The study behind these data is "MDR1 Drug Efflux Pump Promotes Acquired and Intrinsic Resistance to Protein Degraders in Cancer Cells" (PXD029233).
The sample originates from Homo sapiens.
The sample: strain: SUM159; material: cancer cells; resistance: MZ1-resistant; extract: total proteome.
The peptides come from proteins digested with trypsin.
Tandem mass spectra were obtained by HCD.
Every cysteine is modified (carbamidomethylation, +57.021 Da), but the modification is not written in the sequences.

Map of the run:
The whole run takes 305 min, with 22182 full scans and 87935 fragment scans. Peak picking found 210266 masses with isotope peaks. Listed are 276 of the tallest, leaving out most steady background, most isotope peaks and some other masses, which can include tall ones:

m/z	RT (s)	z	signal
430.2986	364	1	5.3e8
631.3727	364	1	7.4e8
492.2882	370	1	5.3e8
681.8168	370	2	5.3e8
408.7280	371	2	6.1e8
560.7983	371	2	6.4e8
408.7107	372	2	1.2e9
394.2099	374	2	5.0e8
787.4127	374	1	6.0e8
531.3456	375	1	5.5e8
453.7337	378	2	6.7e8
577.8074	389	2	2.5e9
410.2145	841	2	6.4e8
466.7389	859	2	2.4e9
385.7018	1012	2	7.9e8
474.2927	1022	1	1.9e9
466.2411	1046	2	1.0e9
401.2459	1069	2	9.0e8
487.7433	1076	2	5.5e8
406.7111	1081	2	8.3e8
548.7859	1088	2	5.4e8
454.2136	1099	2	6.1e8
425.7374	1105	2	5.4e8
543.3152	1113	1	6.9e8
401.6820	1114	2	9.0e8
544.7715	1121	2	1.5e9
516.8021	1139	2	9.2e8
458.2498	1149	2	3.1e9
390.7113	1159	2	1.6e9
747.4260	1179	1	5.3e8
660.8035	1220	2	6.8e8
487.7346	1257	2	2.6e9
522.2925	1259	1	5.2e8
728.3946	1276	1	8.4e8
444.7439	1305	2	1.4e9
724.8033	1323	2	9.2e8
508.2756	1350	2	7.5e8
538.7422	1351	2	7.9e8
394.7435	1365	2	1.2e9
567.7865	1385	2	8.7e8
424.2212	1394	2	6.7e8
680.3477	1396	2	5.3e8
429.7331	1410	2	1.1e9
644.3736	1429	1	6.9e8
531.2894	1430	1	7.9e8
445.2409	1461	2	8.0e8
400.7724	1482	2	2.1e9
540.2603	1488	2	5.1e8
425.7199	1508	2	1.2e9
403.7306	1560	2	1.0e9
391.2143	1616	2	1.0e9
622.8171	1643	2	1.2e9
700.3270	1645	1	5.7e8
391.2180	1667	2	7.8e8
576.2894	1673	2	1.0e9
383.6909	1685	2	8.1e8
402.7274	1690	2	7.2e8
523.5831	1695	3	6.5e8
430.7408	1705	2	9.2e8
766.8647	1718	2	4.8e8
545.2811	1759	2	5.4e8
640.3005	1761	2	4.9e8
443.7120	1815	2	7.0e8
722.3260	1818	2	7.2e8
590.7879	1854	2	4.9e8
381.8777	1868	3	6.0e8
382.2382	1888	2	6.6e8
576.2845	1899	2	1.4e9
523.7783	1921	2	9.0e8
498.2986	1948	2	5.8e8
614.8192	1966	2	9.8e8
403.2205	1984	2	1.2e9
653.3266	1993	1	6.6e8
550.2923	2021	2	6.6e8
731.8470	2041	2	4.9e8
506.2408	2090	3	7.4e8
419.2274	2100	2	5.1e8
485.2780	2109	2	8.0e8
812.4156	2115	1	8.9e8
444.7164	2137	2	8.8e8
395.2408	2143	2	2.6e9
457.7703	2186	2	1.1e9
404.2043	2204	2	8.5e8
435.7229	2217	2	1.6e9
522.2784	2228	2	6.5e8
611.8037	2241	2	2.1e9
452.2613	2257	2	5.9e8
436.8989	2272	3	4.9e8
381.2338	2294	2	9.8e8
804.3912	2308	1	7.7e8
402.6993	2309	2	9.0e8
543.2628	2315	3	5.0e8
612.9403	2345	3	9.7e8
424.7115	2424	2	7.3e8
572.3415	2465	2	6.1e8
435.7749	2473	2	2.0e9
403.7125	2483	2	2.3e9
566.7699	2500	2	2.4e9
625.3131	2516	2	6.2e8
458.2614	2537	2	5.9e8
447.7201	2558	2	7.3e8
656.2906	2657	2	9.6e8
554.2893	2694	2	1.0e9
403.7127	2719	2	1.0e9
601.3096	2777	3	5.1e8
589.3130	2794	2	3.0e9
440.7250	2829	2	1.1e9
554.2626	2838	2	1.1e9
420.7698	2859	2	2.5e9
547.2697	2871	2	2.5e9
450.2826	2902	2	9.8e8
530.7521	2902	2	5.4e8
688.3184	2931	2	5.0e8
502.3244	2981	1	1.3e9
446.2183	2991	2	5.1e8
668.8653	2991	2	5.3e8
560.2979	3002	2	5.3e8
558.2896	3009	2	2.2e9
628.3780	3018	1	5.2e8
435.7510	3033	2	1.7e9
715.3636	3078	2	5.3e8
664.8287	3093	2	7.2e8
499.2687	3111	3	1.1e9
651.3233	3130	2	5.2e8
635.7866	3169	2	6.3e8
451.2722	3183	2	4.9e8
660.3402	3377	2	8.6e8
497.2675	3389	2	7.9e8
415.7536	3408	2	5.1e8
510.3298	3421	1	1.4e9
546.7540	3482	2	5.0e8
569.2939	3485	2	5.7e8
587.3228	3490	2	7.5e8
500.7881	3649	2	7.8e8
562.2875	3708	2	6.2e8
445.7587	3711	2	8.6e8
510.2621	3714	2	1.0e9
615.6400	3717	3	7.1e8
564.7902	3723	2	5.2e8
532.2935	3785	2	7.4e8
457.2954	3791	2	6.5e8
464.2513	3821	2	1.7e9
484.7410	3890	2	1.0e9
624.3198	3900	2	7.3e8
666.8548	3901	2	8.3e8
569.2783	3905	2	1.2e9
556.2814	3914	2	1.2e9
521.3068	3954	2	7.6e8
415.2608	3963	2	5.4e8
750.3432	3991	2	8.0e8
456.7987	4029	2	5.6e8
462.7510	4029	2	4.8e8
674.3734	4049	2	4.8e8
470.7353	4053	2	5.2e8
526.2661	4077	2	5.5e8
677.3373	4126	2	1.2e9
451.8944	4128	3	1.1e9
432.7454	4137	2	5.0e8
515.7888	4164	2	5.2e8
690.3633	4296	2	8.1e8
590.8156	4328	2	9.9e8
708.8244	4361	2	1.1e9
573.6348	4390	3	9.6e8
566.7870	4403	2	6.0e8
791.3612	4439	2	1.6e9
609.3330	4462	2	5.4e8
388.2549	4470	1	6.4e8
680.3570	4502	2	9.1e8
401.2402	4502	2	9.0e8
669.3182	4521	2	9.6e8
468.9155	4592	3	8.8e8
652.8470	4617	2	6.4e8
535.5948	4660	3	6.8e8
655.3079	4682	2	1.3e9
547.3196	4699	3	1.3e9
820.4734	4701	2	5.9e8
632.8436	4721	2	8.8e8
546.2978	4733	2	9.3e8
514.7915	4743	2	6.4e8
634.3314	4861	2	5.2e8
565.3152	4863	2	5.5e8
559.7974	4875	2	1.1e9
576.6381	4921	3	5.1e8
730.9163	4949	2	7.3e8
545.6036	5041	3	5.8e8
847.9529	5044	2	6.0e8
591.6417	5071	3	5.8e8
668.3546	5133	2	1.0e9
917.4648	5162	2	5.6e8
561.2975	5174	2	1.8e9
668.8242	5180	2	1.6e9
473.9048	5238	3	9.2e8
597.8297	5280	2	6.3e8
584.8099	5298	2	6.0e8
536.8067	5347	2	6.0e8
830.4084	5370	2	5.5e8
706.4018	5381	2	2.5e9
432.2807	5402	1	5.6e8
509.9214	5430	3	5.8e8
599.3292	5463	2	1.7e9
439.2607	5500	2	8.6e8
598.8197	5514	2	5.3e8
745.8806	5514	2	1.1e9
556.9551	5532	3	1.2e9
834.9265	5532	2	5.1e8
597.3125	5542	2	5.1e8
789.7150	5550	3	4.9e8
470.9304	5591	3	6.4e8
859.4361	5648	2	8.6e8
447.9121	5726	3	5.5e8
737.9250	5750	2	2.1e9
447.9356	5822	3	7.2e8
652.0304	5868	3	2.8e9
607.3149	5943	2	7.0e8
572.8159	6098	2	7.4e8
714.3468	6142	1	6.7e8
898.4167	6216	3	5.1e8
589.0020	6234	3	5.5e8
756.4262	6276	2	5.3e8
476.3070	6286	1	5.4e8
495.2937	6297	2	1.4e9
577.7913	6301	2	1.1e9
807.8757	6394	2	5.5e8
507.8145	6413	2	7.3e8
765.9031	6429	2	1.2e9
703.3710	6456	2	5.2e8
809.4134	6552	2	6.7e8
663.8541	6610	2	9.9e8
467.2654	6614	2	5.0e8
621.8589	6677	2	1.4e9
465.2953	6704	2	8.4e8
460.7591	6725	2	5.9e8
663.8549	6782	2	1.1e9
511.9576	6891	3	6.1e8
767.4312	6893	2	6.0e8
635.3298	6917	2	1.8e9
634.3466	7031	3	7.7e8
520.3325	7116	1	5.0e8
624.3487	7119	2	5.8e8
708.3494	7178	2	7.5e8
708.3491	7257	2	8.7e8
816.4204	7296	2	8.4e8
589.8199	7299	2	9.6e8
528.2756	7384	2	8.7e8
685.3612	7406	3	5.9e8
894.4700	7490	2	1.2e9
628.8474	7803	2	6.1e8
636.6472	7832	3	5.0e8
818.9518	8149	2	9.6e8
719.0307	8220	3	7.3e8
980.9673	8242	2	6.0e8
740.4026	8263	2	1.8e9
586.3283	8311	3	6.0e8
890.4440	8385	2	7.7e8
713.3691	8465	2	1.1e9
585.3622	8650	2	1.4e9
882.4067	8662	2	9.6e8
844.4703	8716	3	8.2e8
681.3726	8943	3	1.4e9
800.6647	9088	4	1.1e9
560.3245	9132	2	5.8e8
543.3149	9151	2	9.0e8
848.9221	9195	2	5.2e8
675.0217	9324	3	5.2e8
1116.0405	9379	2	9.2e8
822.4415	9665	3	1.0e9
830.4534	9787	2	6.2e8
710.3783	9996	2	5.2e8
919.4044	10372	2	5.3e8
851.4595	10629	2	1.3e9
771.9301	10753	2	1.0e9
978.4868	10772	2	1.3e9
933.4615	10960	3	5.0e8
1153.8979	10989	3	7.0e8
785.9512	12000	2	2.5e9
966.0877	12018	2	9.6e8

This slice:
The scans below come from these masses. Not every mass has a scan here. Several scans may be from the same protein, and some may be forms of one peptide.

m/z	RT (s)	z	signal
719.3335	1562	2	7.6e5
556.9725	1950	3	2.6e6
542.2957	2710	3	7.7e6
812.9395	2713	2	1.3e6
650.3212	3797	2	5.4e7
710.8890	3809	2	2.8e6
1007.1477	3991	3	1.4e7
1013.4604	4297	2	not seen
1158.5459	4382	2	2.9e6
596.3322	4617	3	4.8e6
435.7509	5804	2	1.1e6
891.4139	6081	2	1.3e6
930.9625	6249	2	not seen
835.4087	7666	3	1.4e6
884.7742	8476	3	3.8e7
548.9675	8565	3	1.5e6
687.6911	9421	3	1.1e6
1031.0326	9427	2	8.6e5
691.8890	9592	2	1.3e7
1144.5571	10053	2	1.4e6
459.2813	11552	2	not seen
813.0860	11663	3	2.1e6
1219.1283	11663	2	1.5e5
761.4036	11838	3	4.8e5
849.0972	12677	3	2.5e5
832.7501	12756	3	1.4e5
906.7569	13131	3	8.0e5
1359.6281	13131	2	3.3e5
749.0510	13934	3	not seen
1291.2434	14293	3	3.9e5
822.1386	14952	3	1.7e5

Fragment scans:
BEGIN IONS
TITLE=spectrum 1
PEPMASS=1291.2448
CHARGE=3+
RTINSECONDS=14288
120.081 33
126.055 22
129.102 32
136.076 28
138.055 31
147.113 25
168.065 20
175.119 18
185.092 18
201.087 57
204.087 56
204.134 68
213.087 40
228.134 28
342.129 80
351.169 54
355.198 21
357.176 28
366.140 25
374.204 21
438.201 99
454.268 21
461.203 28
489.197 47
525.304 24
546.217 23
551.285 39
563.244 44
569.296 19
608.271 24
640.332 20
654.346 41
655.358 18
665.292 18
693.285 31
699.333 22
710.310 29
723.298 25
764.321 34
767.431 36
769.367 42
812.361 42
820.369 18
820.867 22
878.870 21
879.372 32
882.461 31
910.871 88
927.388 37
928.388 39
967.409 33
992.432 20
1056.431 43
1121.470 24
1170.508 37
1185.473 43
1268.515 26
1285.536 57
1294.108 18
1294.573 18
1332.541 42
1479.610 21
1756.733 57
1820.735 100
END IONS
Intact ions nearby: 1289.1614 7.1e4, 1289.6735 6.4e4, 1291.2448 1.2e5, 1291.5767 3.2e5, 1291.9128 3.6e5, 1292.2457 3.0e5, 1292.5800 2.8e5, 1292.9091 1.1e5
Annotated peaks:
imm F: 120.081
y1-H2O: 129.102
imm Y: 136.076
y1: 147.113
PS internal: 185.092
AE internal: 201.087
y2: 204.134
DP internal: 213.087
NL internal: 228.134
PDE internal: 342.129
PSLG internal: 355.198
GVAE internal: 357.176
PSLGV internal: 454.268
AM[Oxidation]EI internal: 461.203
PDEF internal: 489.197
PSLGVA internal: 525.304
b5-NH3: 546.217
b5: 563.244
b6-NH3: 693.285
b6: 710.310
b7-NH3: 764.321
y7: 812.361
y15++: 910.871
y8: 927.388
b8: 928.388
y16++: 967.409
y9: 1056.431
b10: 1170.508
y10: 1185.473
b11-NH3: 1268.515
b11: 1285.536
y11: 1332.541
y12: 1479.610
y15: 1820.735
Peptide candidates: {"GYDNLFAM[Oxidation]EIDPSLGVAELPDEFFEEDNM[Dioxidation]LSMGK": "outside chance, 25%", "GYDNLFAM[Oxidation]EIDPSLGVAELPDEFFEEDNMLSM[Dioxidation]GK": "outside chance, 15%", "none of these": "uncertain, 60%"}
From: ATPase GET3 (GET3, O43681), if the peptide is right

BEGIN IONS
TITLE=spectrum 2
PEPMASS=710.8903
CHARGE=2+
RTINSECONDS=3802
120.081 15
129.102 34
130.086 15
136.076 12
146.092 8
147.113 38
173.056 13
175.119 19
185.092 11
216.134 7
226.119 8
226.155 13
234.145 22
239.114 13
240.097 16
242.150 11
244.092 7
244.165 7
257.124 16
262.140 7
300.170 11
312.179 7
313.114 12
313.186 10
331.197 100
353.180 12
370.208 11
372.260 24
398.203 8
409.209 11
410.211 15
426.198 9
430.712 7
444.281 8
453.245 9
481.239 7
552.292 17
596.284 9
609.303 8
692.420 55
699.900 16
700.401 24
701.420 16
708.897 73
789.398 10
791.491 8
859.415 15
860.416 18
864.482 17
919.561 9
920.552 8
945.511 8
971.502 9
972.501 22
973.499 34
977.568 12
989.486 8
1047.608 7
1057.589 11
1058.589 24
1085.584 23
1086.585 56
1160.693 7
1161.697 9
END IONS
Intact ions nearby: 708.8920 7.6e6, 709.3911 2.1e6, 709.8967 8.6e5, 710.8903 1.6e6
Annotated peaks:
y1-H2O: 129.102
y1-NH3: 130.086
imm Y: 136.076
y1: 147.113
b2: 244.092
b3-H2O: 313.114
y3: 372.260
b4-H2O: 426.198
y6: 701.420
y7: 864.482
y8: 977.568
Peptide candidates: {"ENSLLYSEIPKK": "probable, 90%"}
From: Dipeptidyl peptidase 9 (DPP9, Q86TI2)

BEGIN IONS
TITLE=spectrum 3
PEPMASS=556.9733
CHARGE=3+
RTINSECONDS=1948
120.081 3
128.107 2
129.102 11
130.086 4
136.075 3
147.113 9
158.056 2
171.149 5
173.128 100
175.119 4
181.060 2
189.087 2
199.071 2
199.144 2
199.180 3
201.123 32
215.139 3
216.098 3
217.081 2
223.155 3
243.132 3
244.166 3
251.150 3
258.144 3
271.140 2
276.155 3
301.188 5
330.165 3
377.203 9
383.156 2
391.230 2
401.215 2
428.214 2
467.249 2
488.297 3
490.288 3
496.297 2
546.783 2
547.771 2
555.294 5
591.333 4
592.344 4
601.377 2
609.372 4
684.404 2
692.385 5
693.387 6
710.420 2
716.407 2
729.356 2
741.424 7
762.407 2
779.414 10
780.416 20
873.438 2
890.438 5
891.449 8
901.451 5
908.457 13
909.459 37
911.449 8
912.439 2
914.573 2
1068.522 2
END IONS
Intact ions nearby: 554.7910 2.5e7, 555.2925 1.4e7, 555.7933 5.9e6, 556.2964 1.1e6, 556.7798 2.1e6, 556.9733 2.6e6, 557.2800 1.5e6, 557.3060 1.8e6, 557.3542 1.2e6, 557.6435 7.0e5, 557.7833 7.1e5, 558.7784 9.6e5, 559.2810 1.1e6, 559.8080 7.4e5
Annotated peaks:
y1-H2O: 129.102
y1-NH3: 130.086
y1: 147.113
y4: 488.297
b5-NH3: 592.344
y5: 601.377
b5: 609.372
b6-NH3: 693.387
b6: 710.420
y6: 716.407
b9: 1068.522
Peptide candidates: {"RPELLTNEDLQGRK": "probable, 90%"}
From: Protein arginine N-methyltransferase 7 (PRMT7, Q9NVM4)

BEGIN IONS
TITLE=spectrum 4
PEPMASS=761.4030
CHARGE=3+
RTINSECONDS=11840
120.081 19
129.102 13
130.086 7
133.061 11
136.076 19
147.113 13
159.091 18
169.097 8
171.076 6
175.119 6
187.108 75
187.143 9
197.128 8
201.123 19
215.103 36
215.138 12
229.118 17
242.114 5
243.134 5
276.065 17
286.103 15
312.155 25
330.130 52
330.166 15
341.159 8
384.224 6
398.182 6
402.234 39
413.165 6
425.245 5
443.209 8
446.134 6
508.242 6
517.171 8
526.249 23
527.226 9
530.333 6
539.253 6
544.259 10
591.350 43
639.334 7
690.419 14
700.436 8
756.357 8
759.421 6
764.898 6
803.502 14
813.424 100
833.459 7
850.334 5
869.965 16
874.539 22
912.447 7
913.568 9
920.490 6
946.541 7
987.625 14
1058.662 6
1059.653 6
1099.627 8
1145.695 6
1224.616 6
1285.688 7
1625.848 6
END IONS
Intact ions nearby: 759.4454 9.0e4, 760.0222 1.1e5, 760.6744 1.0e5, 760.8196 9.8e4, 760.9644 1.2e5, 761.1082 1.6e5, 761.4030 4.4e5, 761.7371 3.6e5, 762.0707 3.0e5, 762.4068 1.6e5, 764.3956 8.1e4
Annotated peaks:
y1-H2O: 129.102
y1-NH3: 130.086
y1: 147.113
imm W: 159.091
a2: 187.108
LT-CO internal: 187.143
LT-H2O internal: 197.128
y2-NH3: 201.123
b2: 215.103
LT internal: 215.138
DL internal: 229.118
DLT-H2O internal: 312.155
b3: 330.130
DLT internal: 330.166
PGW internal: 341.159
y4-H2O: 384.224
PGWG internal: 398.182
y4: 402.234
b4: 443.209
b5-H2O: 526.249
PGWGE internal: 527.226
y5: 530.333
b5: 544.259
b6-H2O: 639.334
y7: 700.436
y15++: 764.898
y16++: 813.424
y17++: 869.965
y18++: 920.490
y11: 1099.627
y13: 1285.688
y16: 1625.848
Peptide candidates: {"DVDLTLPGWGEWGGVGLKPSAK": "secure, 99%"}
From: U3 small nucleolar RNA-associated protein 14 homolog A (UTP14A, Q9BVJ6) (or a close relative)

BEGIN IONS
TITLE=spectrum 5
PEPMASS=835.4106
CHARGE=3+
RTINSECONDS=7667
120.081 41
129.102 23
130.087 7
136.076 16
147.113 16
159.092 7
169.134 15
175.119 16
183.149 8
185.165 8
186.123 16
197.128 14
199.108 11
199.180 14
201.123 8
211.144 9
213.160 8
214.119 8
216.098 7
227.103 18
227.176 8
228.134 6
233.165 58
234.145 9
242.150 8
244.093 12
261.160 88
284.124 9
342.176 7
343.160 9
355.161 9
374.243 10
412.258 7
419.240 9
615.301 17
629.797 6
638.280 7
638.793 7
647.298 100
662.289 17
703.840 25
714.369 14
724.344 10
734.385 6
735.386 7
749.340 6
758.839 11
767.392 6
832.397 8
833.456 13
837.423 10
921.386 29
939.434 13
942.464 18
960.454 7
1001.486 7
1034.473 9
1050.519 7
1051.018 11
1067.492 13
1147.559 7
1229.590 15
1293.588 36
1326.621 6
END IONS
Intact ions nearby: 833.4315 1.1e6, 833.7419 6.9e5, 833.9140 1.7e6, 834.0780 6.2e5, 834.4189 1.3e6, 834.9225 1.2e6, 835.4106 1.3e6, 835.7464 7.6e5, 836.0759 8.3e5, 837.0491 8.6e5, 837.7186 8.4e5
Annotated peaks:
imm F: 120.081
y1: 175.119
b4: 412.258
y11-NH3++: 615.301
b12++: 629.797
y6: 749.340
y8: 921.386
y9: 1034.473
y10: 1147.559
y11-NH3: 1229.590
Peptide candidates: {"KPSVPETEADGFVLLGDTTDEQR": "probable, 90%"}
From: UBAP1-MVB12-associated (UMA)-domain containing protein 1 (UMAD1, C9J7I0)
Apparently also in the isolation window: LGAPLSGLQGLPECTR [z=2] - b3 242.150, y5 662.289, y7 832.397, y8 960.454

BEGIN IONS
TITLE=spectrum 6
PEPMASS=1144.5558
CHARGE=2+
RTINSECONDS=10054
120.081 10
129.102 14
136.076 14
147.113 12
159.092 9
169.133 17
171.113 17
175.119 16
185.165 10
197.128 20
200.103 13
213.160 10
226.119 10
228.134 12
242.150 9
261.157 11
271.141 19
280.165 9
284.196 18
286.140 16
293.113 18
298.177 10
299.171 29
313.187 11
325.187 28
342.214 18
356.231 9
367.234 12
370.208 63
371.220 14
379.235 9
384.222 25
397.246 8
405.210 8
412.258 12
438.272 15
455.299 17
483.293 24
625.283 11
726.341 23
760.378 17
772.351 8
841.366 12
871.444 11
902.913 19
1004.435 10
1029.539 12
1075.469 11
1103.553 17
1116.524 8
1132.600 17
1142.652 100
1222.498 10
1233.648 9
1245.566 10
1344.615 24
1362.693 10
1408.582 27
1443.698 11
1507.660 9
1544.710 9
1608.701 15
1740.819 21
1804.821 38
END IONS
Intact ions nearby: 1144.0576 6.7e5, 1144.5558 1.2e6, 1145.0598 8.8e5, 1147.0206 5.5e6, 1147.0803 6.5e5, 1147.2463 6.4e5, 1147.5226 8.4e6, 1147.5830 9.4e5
Annotated peaks:
imm Y: 136.076
imm W: 159.092
b2: 171.113
y1: 175.119
AGA internal: 200.103
GAP internal: 226.119
IAG internal: 242.150
PVT-H2O internal: 280.165
b3: 284.196
PVT internal: 298.177
AIAG internal: 313.187
GAPV internal: 325.187
PVTV internal: 397.246
y3: 405.210
b5: 412.258
a6: 455.299
b6: 483.293
y6: 726.341
y7: 841.366
y15++: 902.913
y8: 1004.435
y9: 1075.469
y10: 1222.498
y11: 1408.582
y12: 1507.660
y13-CH4SO: 1544.710
y13: 1608.701
y15-CH4SO: 1740.819
y15: 1804.821
Peptide candidates: {"VAIAGAPVTVWM[Oxidation]AYDTGYTER with an M+1 precursor": "secure, 99%"}
From: Dipeptidyl peptidase 9 (DPP9, Q86TI2)

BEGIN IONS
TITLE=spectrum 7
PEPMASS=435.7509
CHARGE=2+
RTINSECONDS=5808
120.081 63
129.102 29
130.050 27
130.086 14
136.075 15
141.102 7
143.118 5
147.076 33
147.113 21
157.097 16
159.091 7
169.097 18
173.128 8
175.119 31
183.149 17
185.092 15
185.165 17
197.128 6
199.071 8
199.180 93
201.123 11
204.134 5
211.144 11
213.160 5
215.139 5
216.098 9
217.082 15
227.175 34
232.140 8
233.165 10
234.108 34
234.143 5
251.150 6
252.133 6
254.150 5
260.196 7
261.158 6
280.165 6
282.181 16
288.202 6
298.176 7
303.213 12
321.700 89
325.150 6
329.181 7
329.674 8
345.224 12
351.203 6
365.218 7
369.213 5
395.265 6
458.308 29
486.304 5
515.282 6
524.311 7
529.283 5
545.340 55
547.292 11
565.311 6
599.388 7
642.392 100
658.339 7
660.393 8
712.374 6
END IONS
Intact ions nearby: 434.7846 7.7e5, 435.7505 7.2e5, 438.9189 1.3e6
Annotated peaks:
y1-NH3: 130.050
y1: 147.076
a2: 199.180
y2-H2O: 216.098
y2-NH3: 217.082
b2: 227.175
y2: 234.108
PAL internal: 282.181
y3-H2O: 329.181
PALS internal: 369.213
y5: 515.282
b5: 524.311
Peptide candidates: {"LLEPALSQ": "probable, 95%"}
From: Folylpolyglutamate synthase, mitochondrial (FPGS, Q05932)

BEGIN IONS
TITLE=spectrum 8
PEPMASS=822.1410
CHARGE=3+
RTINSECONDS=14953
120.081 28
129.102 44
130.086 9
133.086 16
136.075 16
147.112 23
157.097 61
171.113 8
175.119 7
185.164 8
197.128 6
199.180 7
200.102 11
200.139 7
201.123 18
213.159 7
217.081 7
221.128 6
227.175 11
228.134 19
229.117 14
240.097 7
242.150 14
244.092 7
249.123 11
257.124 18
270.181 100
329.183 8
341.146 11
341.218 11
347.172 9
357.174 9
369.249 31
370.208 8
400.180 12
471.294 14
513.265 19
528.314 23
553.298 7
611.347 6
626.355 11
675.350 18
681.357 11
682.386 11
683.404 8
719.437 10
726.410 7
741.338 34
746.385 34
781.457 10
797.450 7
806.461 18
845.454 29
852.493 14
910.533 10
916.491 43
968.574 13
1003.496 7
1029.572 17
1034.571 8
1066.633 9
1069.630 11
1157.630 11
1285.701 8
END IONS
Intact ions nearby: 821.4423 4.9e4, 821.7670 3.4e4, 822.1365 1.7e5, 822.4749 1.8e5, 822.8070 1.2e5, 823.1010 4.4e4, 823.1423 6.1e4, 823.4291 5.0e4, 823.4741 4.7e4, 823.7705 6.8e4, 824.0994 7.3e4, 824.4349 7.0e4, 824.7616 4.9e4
Annotated peaks:
a1: 129.102
y1-NH3: 130.086
y1: 147.112
b1: 157.097
AV internal: 171.113
LV-CO internal: 185.164
IL-CO internal: 199.180
VQ-CO internal: 200.139
LV internal: 213.159
IL internal: 227.175
VQ internal: 228.134
LQ internal: 242.150
QQ internal: 257.124
b2: 270.181
TLN internal: 329.183
LVQ internal: 341.218
b3: 369.249
LQQ internal: 370.208
y4: 471.294
y5: 528.314
y6-CH4SO: 611.347
y6: 675.350
y7-CH4SO: 682.386
b6: 726.410
y7: 746.385
y8-CH4SO: 781.457
y8: 845.454
y9-CH4SO: 852.493
y9: 916.491
y10: 1029.572
b9: 1066.633
y11: 1157.630
y12: 1285.701
Peptide candidates: {"[Carbamyl]-ILVQQTLNILQQLAVAM[Oxidation]GPNIK": "probable, 90%"}
From: Cytoskeleton-associated protein 5 (CKAP5, Q14008)

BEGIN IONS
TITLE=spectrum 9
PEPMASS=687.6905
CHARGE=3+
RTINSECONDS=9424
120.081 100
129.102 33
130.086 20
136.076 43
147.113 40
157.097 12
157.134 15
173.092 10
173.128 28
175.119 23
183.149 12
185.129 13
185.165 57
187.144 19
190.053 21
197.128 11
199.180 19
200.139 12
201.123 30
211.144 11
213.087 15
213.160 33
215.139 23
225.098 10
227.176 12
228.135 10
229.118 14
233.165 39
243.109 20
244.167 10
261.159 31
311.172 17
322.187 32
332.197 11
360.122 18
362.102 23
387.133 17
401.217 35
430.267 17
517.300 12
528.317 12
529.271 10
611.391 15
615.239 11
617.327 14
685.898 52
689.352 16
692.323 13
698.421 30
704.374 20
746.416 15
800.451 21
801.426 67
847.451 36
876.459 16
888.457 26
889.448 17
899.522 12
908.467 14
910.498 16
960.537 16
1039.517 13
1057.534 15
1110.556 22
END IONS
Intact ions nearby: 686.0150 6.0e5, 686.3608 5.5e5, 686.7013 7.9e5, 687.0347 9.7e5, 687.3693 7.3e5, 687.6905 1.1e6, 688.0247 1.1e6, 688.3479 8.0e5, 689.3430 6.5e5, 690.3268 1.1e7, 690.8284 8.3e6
Annotated peaks:
y1-H2O: 129.102
y1-NH3: 130.086
y1: 147.113
b3-H2O: 387.133
y4: 430.267
y5: 517.300
b5-H2O: 615.239
y8: 847.451
y9: 960.537
Peptide candidates: {"EQM[Oxidation]IDLQNLLTTQSPSVK": "probable, 90%"}
From: U3 small nucleolar RNA-associated protein 14 homolog A (UTP14A, Q9BVJ6)

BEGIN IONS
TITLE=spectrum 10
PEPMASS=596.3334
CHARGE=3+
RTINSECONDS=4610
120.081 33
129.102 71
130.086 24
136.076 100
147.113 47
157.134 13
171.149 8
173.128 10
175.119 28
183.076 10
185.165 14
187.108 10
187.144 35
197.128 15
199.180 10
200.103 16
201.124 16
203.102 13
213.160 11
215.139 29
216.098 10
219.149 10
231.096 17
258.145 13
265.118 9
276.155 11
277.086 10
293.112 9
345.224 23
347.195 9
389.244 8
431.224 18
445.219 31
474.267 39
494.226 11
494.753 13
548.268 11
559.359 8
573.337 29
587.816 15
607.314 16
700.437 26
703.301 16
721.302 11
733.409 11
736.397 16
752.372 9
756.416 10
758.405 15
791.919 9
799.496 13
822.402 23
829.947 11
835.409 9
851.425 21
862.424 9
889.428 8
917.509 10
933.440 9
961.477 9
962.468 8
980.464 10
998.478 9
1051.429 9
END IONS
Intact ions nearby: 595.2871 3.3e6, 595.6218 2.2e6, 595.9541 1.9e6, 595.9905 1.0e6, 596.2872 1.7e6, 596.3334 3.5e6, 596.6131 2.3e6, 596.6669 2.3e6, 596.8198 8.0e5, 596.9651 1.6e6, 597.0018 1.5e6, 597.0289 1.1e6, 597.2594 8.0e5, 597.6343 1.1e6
Annotated peaks:
imm F: 120.081
y1-H2O: 129.102
y1-NH3: 130.086
imm Y: 136.076
y1: 147.113
y2-H2O: 258.145
y2: 276.155
y3: 389.244
b8++: 445.219
b9++: 494.753
y11-H2O++: 573.337
b7: 752.372
b14++: 756.416
y7: 799.496
y15++: 829.947
b8: 889.428
Peptide candidates: {"KFGQYAGHVVPTILEK": "secure, 99%"}
From: Cytoskeleton-associated protein 5 (CKAP5, Q14008)
Apparently also in the isolation window: NKDQGTYEDYVEGLR [z=3] - y1 175.119, y3 345.224, y4 474.267, y6 736.397, y7 851.425, y8 980.464, b9 1051.429

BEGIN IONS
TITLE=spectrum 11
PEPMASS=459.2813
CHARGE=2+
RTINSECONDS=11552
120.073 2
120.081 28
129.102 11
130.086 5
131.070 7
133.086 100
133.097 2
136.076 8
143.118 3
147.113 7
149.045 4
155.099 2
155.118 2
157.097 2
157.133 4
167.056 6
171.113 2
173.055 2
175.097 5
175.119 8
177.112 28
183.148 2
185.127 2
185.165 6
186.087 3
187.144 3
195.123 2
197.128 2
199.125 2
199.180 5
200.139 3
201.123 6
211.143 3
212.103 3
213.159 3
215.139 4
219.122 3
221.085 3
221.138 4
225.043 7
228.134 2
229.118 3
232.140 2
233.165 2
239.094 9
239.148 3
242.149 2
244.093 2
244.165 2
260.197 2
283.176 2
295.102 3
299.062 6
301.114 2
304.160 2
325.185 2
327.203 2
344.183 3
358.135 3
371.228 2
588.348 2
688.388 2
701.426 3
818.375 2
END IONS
Annotated peaks: none made
Peptide candidates: no confident match

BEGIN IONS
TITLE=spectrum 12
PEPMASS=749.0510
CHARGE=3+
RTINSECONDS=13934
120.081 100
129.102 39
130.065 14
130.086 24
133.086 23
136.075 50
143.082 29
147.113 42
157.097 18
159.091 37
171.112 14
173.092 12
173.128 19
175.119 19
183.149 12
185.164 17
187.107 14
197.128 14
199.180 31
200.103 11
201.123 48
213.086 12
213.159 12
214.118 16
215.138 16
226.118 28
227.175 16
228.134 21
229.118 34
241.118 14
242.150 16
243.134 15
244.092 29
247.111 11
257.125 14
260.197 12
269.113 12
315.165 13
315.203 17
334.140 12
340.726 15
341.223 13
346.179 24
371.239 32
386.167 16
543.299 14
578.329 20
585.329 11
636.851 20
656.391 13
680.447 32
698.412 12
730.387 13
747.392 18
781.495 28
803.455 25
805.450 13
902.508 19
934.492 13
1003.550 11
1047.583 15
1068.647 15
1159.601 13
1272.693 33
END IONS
Annotated peaks:
imm F: 120.081
y1-H2O: 129.102
y1-NH3: 130.086
b1: 143.082
y1: 147.113
imm W: 159.091
b2: 257.125
y2: 260.197
SLN internal: 315.165
b3: 386.167
y5: 578.329
y11++: 636.851
y7: 805.450
y8: 934.492
y9: 1047.583
y11: 1272.693
Peptide candidates: {"[Carbamyl]-VNESSLNWPQLENIGNFIK": "probable, 85%", "none of these": "outside chance, 15%"}
From: Calponin-3 (CNN3, Q15417)

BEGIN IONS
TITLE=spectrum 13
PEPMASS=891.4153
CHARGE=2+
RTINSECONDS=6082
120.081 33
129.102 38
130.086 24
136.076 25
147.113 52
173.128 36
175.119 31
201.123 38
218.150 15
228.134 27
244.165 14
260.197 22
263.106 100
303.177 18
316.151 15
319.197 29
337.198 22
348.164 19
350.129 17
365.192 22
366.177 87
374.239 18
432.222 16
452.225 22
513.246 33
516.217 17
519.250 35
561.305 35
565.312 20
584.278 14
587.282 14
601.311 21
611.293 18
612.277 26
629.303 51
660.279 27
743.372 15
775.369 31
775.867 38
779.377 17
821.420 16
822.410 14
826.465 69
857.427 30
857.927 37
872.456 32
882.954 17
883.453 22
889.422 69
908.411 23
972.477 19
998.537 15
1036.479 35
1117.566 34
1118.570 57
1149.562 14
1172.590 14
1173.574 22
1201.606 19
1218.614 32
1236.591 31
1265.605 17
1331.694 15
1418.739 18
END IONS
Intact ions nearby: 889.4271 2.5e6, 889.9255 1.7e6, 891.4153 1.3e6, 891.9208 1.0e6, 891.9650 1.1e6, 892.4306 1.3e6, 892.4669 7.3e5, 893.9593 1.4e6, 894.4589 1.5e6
Annotated peaks:
a2: 173.128
y1: 175.119
b2: 201.123
y2: 303.177
b3: 316.151
y3: 432.222
y4: 519.250
y6: 779.377
y7: 908.411
y8-CH4SO: 972.477
y8: 1036.479
y9: 1149.562
y10-CH4SO: 1172.590
y10: 1236.591
Peptide candidates: {"SLDTESLQEM[Oxidation]ISEQR": "secure, 99%"}
From: E3 ubiquitin-protein ligase LRSAM1 (LRSAM1, Q6UWE0)
Apparently also in the isolation window: VAGHSLGYGFVNYVTAK [z=2] - y1 147.113, y2 218.150, b3 228.134, y3 319.197, b4 365.192, b5 452.225, b6 565.312, y9 998.537, y11 1218.614, y12 1331.694, y13 1418.739

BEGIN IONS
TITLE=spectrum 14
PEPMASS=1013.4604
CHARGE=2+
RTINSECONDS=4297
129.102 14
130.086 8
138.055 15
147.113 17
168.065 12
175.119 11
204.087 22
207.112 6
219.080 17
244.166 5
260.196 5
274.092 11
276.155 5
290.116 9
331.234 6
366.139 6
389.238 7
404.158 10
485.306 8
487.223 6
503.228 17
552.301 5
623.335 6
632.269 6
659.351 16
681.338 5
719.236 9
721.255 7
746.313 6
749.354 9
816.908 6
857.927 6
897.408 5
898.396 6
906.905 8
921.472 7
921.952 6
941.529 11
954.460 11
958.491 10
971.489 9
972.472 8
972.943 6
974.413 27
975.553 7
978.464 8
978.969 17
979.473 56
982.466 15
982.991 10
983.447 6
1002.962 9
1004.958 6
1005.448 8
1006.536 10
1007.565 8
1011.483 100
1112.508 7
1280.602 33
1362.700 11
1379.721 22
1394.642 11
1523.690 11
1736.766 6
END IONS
Annotated peaks:
y1-H2O: 129.102
y1-NH3: 130.086
y1: 147.113
b2: 219.080
y2: 276.155
b3: 290.116
y3: 389.238
b4: 404.158
b5: 503.228
y4: 552.301
y5: 623.335
b6: 632.269
b7: 746.313
y10: 1112.508
y12: 1280.602
y13: 1394.642
y14: 1523.690
Peptide candidates: {"M[Oxidation]AANVENPASADSEAYIEK": "secure, 99%"}
From: Kinesin-like protein KIF13B (KIF13B, Q9NQT8)

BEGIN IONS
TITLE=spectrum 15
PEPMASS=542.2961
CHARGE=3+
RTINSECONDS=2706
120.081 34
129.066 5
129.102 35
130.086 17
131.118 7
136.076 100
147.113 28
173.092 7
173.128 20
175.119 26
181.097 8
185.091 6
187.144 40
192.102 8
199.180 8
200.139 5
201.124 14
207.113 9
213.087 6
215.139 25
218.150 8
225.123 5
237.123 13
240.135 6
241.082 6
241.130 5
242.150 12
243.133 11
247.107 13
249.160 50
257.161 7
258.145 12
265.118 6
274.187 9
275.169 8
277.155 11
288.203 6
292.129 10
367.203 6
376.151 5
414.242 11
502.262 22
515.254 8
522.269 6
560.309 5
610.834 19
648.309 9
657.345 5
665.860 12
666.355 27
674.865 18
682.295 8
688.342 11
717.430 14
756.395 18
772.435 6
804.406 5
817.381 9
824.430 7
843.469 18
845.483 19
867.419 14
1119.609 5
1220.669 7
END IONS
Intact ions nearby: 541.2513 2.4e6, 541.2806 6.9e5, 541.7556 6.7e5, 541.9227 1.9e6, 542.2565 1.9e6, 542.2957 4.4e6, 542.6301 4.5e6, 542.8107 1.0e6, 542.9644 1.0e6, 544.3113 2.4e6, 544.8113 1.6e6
Annotated peaks:
imm F: 120.081
y1-H2O: 129.102
y1-NH3: 130.086
imm Y: 136.076
y1: 147.113
IQ internal: 242.150
a2: 249.160
y2-H2O: 257.161
y2-NH3: 258.145
y2: 275.169
b2: 277.155
YQ internal: 292.129
y9++: 560.309
y10++: 610.834
y11-H2O++: 665.860
y11-NH3++: 666.355
y11++: 674.865
y12++: 756.395
y9: 1119.609
y10: 1220.669
Peptide candidates: {"IYQTTTERPFIQK": "secure, 99%"}
From: Autophagy protein 5 (ATG5, Q9H1Y0)

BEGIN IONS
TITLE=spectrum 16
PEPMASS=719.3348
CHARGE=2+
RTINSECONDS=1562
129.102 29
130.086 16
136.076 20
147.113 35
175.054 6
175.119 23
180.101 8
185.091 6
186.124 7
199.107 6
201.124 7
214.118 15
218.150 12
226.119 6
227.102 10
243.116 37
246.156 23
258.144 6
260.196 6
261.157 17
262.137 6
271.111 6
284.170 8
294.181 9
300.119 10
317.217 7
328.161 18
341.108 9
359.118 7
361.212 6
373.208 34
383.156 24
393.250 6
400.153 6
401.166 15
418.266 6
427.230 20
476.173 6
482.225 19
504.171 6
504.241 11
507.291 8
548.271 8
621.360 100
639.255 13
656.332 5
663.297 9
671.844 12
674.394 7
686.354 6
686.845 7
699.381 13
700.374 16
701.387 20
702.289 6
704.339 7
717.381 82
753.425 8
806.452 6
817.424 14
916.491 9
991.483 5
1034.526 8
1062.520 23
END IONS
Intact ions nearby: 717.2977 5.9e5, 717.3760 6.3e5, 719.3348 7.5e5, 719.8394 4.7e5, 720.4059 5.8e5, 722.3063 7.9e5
Annotated peaks:
y1-H2O: 129.102
y1-NH3: 130.086
imm Y: 136.076
y1: 147.113
y2: 284.170
b3-H2O: 341.108
b3: 359.118
b4-H2O: 504.171
y6: 704.339
y7-CH4SO: 753.425
y7: 817.424
y8: 916.491
y9-NH3: 1062.520
Peptide candidates: {"EDNYVIM[Oxidation]TTAHK": "probable, 90%"}
From: Endoplasmic reticulum lectin 1 (ERLEC1, Q96DZ1)

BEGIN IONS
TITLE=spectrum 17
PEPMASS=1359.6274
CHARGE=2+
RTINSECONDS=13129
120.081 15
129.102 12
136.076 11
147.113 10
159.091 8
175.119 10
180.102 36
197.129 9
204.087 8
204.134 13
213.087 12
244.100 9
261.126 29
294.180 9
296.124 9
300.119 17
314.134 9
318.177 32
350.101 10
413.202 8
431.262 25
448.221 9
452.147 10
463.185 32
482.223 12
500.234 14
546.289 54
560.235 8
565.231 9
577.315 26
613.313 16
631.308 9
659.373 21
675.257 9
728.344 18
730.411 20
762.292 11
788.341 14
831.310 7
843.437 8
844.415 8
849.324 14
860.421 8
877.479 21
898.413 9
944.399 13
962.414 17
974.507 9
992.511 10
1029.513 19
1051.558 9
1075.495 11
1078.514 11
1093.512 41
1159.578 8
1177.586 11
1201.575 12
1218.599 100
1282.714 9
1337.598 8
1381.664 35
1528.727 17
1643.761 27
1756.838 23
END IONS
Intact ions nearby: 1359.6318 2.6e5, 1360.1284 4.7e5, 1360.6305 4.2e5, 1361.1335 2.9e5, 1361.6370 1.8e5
Annotated peaks:
imm F: 120.081
y1-H2O: 129.102
imm Y: 136.076
y1: 147.113
b2-CH4SO: 197.129
y2: 204.134
DP internal: 213.087
b2: 261.126
SDP internal: 300.119
y3: 318.177
M[Oxidation]SD internal: 350.101
y4: 431.262
b4: 463.185
PDSSI internal: 500.234
y5: 546.289
b5: 560.235
y6: 659.373
y7: 730.411
b7: 762.292
b8: 849.324
y8: 877.479
b9-CH4SO: 898.413
b9-H2O: 944.399
b9: 962.414
y9: 992.511
b10: 1075.495
y11-NH3: 1201.575
y11: 1218.599
b12: 1337.598
y12: 1381.664
y13: 1528.727
y14: 1643.761
y15: 1756.838
Peptide candidates: {"LM[Oxidation]SDPDSSIIDFYPEDFAIDLNGK": "secure, 99%"}
From: 5'-3' exoribonuclease 2 (XRN2, Q9H0D6)

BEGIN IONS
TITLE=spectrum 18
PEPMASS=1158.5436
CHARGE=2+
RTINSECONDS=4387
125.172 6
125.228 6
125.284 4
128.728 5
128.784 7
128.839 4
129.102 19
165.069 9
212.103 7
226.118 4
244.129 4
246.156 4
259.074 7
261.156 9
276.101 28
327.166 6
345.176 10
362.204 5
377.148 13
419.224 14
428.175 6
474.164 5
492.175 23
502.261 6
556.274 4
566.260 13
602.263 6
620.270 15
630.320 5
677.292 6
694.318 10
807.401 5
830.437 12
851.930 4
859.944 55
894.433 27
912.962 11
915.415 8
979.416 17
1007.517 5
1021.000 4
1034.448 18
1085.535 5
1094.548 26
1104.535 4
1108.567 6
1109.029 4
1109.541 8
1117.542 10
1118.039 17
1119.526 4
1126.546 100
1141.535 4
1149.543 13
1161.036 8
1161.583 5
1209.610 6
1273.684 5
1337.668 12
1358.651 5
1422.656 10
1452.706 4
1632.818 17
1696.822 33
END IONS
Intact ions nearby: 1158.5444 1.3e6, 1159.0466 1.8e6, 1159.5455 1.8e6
Annotated peaks:
y1-H2O: 129.102
b2-CH4SO: 212.103
y2-NH3: 244.129
b2-NH3: 259.074
y2: 261.156
b2: 276.101
y3-NH3: 345.176
y3: 362.204
b3: 377.148
y4: 419.224
b4-CH4SO: 428.175
b4-H2O: 474.164
b4: 492.175
y5-CH4SO: 502.261
b5-CH4SO: 556.274
y5: 566.260
b5-H2O: 602.263
b5: 620.270
y6-CH4SO: 630.320
y6-NH3: 677.292
y6: 694.318
y7: 807.401
y8-CH4SO: 830.437
y8: 894.433
y16++: 912.962
b8-CH4SO: 915.415
b8: 979.416
y9: 1007.517
y18++: 1021.000
y10: 1108.567
p-CH4SO++: 1126.546
p-H2O++: 1149.543
y11: 1209.610
y12: 1337.668
b12-CH4SO: 1358.651
b12: 1422.656
y13: 1452.706
y15-CH4SO: 1632.818
y15: 1696.822
Peptide candidates: {"M[Oxidation]QTDKPFDQTTISLQM[Oxidation]GTNK": "secure, 99%"}
From: Calponin-3 (CNN3, Q15417)

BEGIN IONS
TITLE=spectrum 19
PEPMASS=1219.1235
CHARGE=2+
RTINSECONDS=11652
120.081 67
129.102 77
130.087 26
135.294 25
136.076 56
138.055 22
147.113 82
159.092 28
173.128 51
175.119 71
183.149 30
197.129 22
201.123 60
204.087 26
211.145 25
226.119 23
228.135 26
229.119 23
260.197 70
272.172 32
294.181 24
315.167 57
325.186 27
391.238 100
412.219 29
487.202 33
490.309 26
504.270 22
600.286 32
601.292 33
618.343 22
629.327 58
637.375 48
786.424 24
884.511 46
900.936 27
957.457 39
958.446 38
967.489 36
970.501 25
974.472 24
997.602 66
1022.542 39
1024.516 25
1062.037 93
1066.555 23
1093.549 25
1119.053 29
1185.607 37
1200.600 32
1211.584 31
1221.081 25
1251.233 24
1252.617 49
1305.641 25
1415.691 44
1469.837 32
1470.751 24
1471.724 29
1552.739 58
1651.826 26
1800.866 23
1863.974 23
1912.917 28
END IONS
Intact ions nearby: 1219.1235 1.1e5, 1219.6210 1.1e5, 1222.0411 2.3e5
Annotated peaks:
imm F: 120.081
y1-H2O: 129.102
y1-NH3: 130.087
imm Y: 136.076
y1: 147.113
a2: 173.128
PL-CO internal: 183.149
b2: 201.123
PL internal: 211.145
IN internal: 228.135
EV internal: 229.119
y2: 260.197
b3: 315.167
INP internal: 325.186
y3: 391.238
b4: 412.219
y4: 490.309
y5: 637.375
b8: 786.424
b17++: 900.936
y8: 967.489
b18++: 974.472
b10: 1022.542
y19++: 1062.037
y9: 1066.555
y20++: 1119.053
b11: 1185.607
y11: 1252.617
y12: 1415.691
b14: 1470.751
y13: 1552.739
y14: 1651.826
b17: 1800.866
y17: 1912.917
Peptide candidates: {"SINPLGGFVHYGEVTNDFVMLK": "probable, 90%"}
From: Large ribosomal subunit protein uL3 (RPL3, P39023)

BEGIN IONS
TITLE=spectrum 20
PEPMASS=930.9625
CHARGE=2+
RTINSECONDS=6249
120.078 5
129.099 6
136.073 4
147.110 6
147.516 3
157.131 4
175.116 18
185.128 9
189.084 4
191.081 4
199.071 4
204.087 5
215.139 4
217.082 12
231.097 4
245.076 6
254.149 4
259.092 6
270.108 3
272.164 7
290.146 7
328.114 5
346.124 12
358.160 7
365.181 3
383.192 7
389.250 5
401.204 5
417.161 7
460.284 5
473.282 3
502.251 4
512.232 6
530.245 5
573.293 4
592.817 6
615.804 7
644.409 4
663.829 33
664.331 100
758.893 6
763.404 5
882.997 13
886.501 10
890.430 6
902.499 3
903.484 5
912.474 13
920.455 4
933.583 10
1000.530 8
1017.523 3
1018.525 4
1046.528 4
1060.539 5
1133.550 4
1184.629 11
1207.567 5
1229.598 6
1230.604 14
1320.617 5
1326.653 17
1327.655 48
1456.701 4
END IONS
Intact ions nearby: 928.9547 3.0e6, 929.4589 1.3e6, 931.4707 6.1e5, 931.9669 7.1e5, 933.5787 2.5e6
Annotated peaks:
y1: 175.116
b2: 231.097
b3-NH3: 328.114
y4: 473.282
y14++: 758.893
y8: 890.430
y10: 1060.539
y11: 1207.567
Peptide candidates: {"TENPVIM[Oxidation]GLSSQN[Deamidated]GQLR": "favoured, 80%", "none of these": "outside chance, 20%"}
From: Probable ATP-dependent RNA helicase DDX6 (DDX6, P26196), if the peptide is right

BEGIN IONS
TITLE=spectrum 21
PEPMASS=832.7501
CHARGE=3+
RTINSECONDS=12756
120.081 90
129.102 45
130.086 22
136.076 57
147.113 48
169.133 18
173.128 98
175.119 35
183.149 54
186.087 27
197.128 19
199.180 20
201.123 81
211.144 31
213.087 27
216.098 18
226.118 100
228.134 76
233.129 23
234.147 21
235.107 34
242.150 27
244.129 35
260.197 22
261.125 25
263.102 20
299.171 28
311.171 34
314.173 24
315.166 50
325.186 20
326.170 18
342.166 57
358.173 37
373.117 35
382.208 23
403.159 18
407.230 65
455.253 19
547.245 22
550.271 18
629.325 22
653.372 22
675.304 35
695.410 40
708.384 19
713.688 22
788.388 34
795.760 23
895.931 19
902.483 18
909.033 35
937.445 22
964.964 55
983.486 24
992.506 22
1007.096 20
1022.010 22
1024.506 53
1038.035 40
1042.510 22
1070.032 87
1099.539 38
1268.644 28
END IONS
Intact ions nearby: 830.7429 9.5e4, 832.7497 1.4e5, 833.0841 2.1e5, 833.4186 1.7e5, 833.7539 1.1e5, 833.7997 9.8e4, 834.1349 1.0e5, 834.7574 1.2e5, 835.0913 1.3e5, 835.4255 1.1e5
Annotated peaks:
imm F: 120.081
y1-H2O: 129.102
y1-NH3: 130.086
imm Y: 136.076
y1: 147.113
b2-H2O: 226.118
LGG internal: 228.134
b2: 244.129
y2: 260.197
VTN internal: 315.166
INP internal: 325.186
b3: 358.173
NPLG internal: 382.208
y3: 407.230
y5: 653.372
y19+++: 713.688
y17++: 964.964
y8: 983.486
y19-CH4SO++: 1038.035
y19++: 1070.032
Peptide candidates: {"[Carbamyl]-SINPLGGFVHYGEVTNDFVM[Oxidation]LK": "uncertain, 40%", "none of these": "uncertain, 60%"}
From: Large ribosomal subunit protein uL3 (RPL3, P39023), if the peptide is right

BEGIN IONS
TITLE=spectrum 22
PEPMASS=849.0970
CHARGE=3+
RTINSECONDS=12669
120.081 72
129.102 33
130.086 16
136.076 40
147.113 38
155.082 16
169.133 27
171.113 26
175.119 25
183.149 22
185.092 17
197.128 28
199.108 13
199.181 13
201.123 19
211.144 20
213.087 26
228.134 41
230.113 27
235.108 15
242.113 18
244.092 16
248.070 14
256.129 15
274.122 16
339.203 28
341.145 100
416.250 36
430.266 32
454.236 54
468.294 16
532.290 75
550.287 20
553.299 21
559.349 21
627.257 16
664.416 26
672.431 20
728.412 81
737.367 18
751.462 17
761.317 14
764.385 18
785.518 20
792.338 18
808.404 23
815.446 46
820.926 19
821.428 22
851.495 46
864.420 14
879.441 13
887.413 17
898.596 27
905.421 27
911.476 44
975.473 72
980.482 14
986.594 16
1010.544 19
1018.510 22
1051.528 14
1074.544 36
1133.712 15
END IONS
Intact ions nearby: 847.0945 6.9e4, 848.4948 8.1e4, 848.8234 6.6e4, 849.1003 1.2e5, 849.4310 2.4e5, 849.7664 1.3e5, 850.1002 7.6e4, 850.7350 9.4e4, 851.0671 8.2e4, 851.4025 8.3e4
Annotated peaks:
imm F: 120.081
y1: 175.119
b2: 235.108
PDQ internal: 341.145
y4-CH4SO: 468.294
y4: 532.290
PDQIV internal: 553.299
y6-CH4SO: 664.416
y6: 728.412
y13++: 764.385
b7: 792.338
y7: 815.446
y14++: 820.926
y14++ isotope: 821.428
b8-H2O: 887.413
b8: 905.421
y8-CH4SO: 911.476
y8: 975.473
y9-CH4SO: 1010.544
b9: 1018.510
y9: 1074.544
Peptide candidates: {"FSLDEEAILPDQIVCSPVPM[Oxidation]LR": "probable, 90%"}
From: 5'-3' exoribonuclease 2 (XRN2, Q9H0D6)

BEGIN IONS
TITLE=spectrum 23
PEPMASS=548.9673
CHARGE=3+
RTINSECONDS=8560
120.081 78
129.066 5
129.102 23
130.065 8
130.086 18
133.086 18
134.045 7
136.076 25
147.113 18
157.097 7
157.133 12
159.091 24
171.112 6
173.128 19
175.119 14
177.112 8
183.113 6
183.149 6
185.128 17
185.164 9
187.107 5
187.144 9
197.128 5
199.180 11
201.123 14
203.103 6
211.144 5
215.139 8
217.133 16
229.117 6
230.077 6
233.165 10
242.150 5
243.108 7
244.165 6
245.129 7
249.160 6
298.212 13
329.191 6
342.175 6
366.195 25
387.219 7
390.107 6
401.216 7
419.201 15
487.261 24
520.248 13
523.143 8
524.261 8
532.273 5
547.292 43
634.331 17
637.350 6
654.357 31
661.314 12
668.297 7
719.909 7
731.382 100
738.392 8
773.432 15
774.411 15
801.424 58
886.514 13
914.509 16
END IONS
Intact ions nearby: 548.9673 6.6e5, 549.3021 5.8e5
Annotated peaks:
imm F: 120.081
y1: 175.119
y3: 329.191
y7++: 366.195
b7++: 401.216
y5: 487.261
y6: 634.331
b6: 654.357
y7: 731.382
a7: 773.432
b7: 801.424
a8: 886.514
b8: 914.509
Peptide candidates: {"ERSPLAFIPFSAGPR": "secure, 99%"}
From: Cytochrome P450 4F2 (CYP4F2, P78329) (or a close relative)

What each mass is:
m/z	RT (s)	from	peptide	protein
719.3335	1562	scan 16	EDNYVIM[Oxidation]TTAHK	ERLEC1
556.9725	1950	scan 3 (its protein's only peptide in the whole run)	RPELLTNEDLQGRK	PRMT7 (rests on one peptide)
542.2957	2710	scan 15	IYQTTTERPFIQK	ATG5
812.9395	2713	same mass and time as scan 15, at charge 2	IYQTTTERPFIQK	ATG5
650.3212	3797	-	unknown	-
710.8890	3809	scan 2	ENSLLYSEIPKK	DPP9
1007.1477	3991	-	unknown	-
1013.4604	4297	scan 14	M[Oxidation]AANVENPASADSEAYIEK	KIF13B
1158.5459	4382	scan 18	M[Oxidation]QTDKPFDQTTISLQM[Oxidation]GTNK	CNN3
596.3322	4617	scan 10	KFGQYAGHVVPTILEK	CKAP5
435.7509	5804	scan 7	LLEPALSQ	FPGS
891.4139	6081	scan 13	SLDTESLQEM[Oxidation]ISEQR	LRSAM1
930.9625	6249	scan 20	TENPVIM[Oxidation]GLSSQN[Deamidated]GQLR (uncertain)	DDX6, if the peptide is right
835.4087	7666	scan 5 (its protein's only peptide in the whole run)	KPSVPETEADGFVLLGDTTDEQR	UMAD1 (rests on one peptide)
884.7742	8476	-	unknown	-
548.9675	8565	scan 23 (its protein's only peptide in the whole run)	ERSPLAFIPFSAGPR	CYP4F2 (or a close relative) (rests on one peptide)
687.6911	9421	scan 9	EQM[Oxidation]IDLQNLLTTQSPSVK	UTP14A
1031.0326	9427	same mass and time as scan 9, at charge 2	EQM[Oxidation]IDLQNLLTTQSPSVK	UTP14A
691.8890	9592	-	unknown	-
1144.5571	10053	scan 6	VAIAGAPVTVWM[Oxidation]AYDTGYTER with an M+1 precursor	DPP9
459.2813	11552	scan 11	unknown	-
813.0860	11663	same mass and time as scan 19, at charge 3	SINPLGGFVHYGEVTNDFVMLK	RPL3
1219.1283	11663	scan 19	SINPLGGFVHYGEVTNDFVMLK	RPL3
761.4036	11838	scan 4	DVDLTLPGWGEWGGVGLKPSAK	UTP14A (or a close relative)
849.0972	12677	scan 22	FSLDEEAILPDQIVCSPVPM[Oxidation]LR	XRN2
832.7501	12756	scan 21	[Carbamyl]-SINPLGGFVHYGEVTNDFVM[Oxidation]LK (only a guess)	RPL3, if the peptide is right
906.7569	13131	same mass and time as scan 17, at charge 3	LM[Oxidation]SDPDSSIIDFYPEDFAIDLNGK	XRN2
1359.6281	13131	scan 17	LM[Oxidation]SDPDSSIIDFYPEDFAIDLNGK	XRN2
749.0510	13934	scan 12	[Carbamyl]-VNESSLNWPQLENIGNFIK	CNN3
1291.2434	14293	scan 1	GYDNLFAM[Oxidation]EIDPSLGVAELPDEFFEEDNM[Dioxidation]LSMGK (only a guess)	GET3, if the peptide is right
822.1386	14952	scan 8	[Carbamyl]-ILVQQTLNILQQLAVAM[Oxidation]GPNIK	CKAP5

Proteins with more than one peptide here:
- Scans 2 and 6: 2 peptides of Dipeptidyl peptidase 9 (DPP9, Q86TI2). These scans cover residues 83-94 and 749-769 of its 863 residues.
- Scans 4 and 9: 2 peptides of U3 small nucleolar RNA-associated protein 14 homolog A (UTP14A, Q9BVJ6). These scans cover residues 556-573 and 623-644 of its 771 residues. 1 of the peptides could also come from a close relative.
- Scans 8 and 10: 2 peptides of Cytoskeleton-associated protein 5 (CKAP5, Q14008). These scans cover residues 354-369 and 915-936 of its 2032 residues.
- Scans 12 and 18: 2 peptides of Calponin-3 (CNN3, Q15417). These scans cover residues 73-91 and 193-212 of its 329 residues.
- Scans 17 and 22: 2 peptides of 5'-3' exoribonuclease 2 (XRN2, Q9H0D6). These scans cover residues 617-640 and 722-743 of its 950 residues.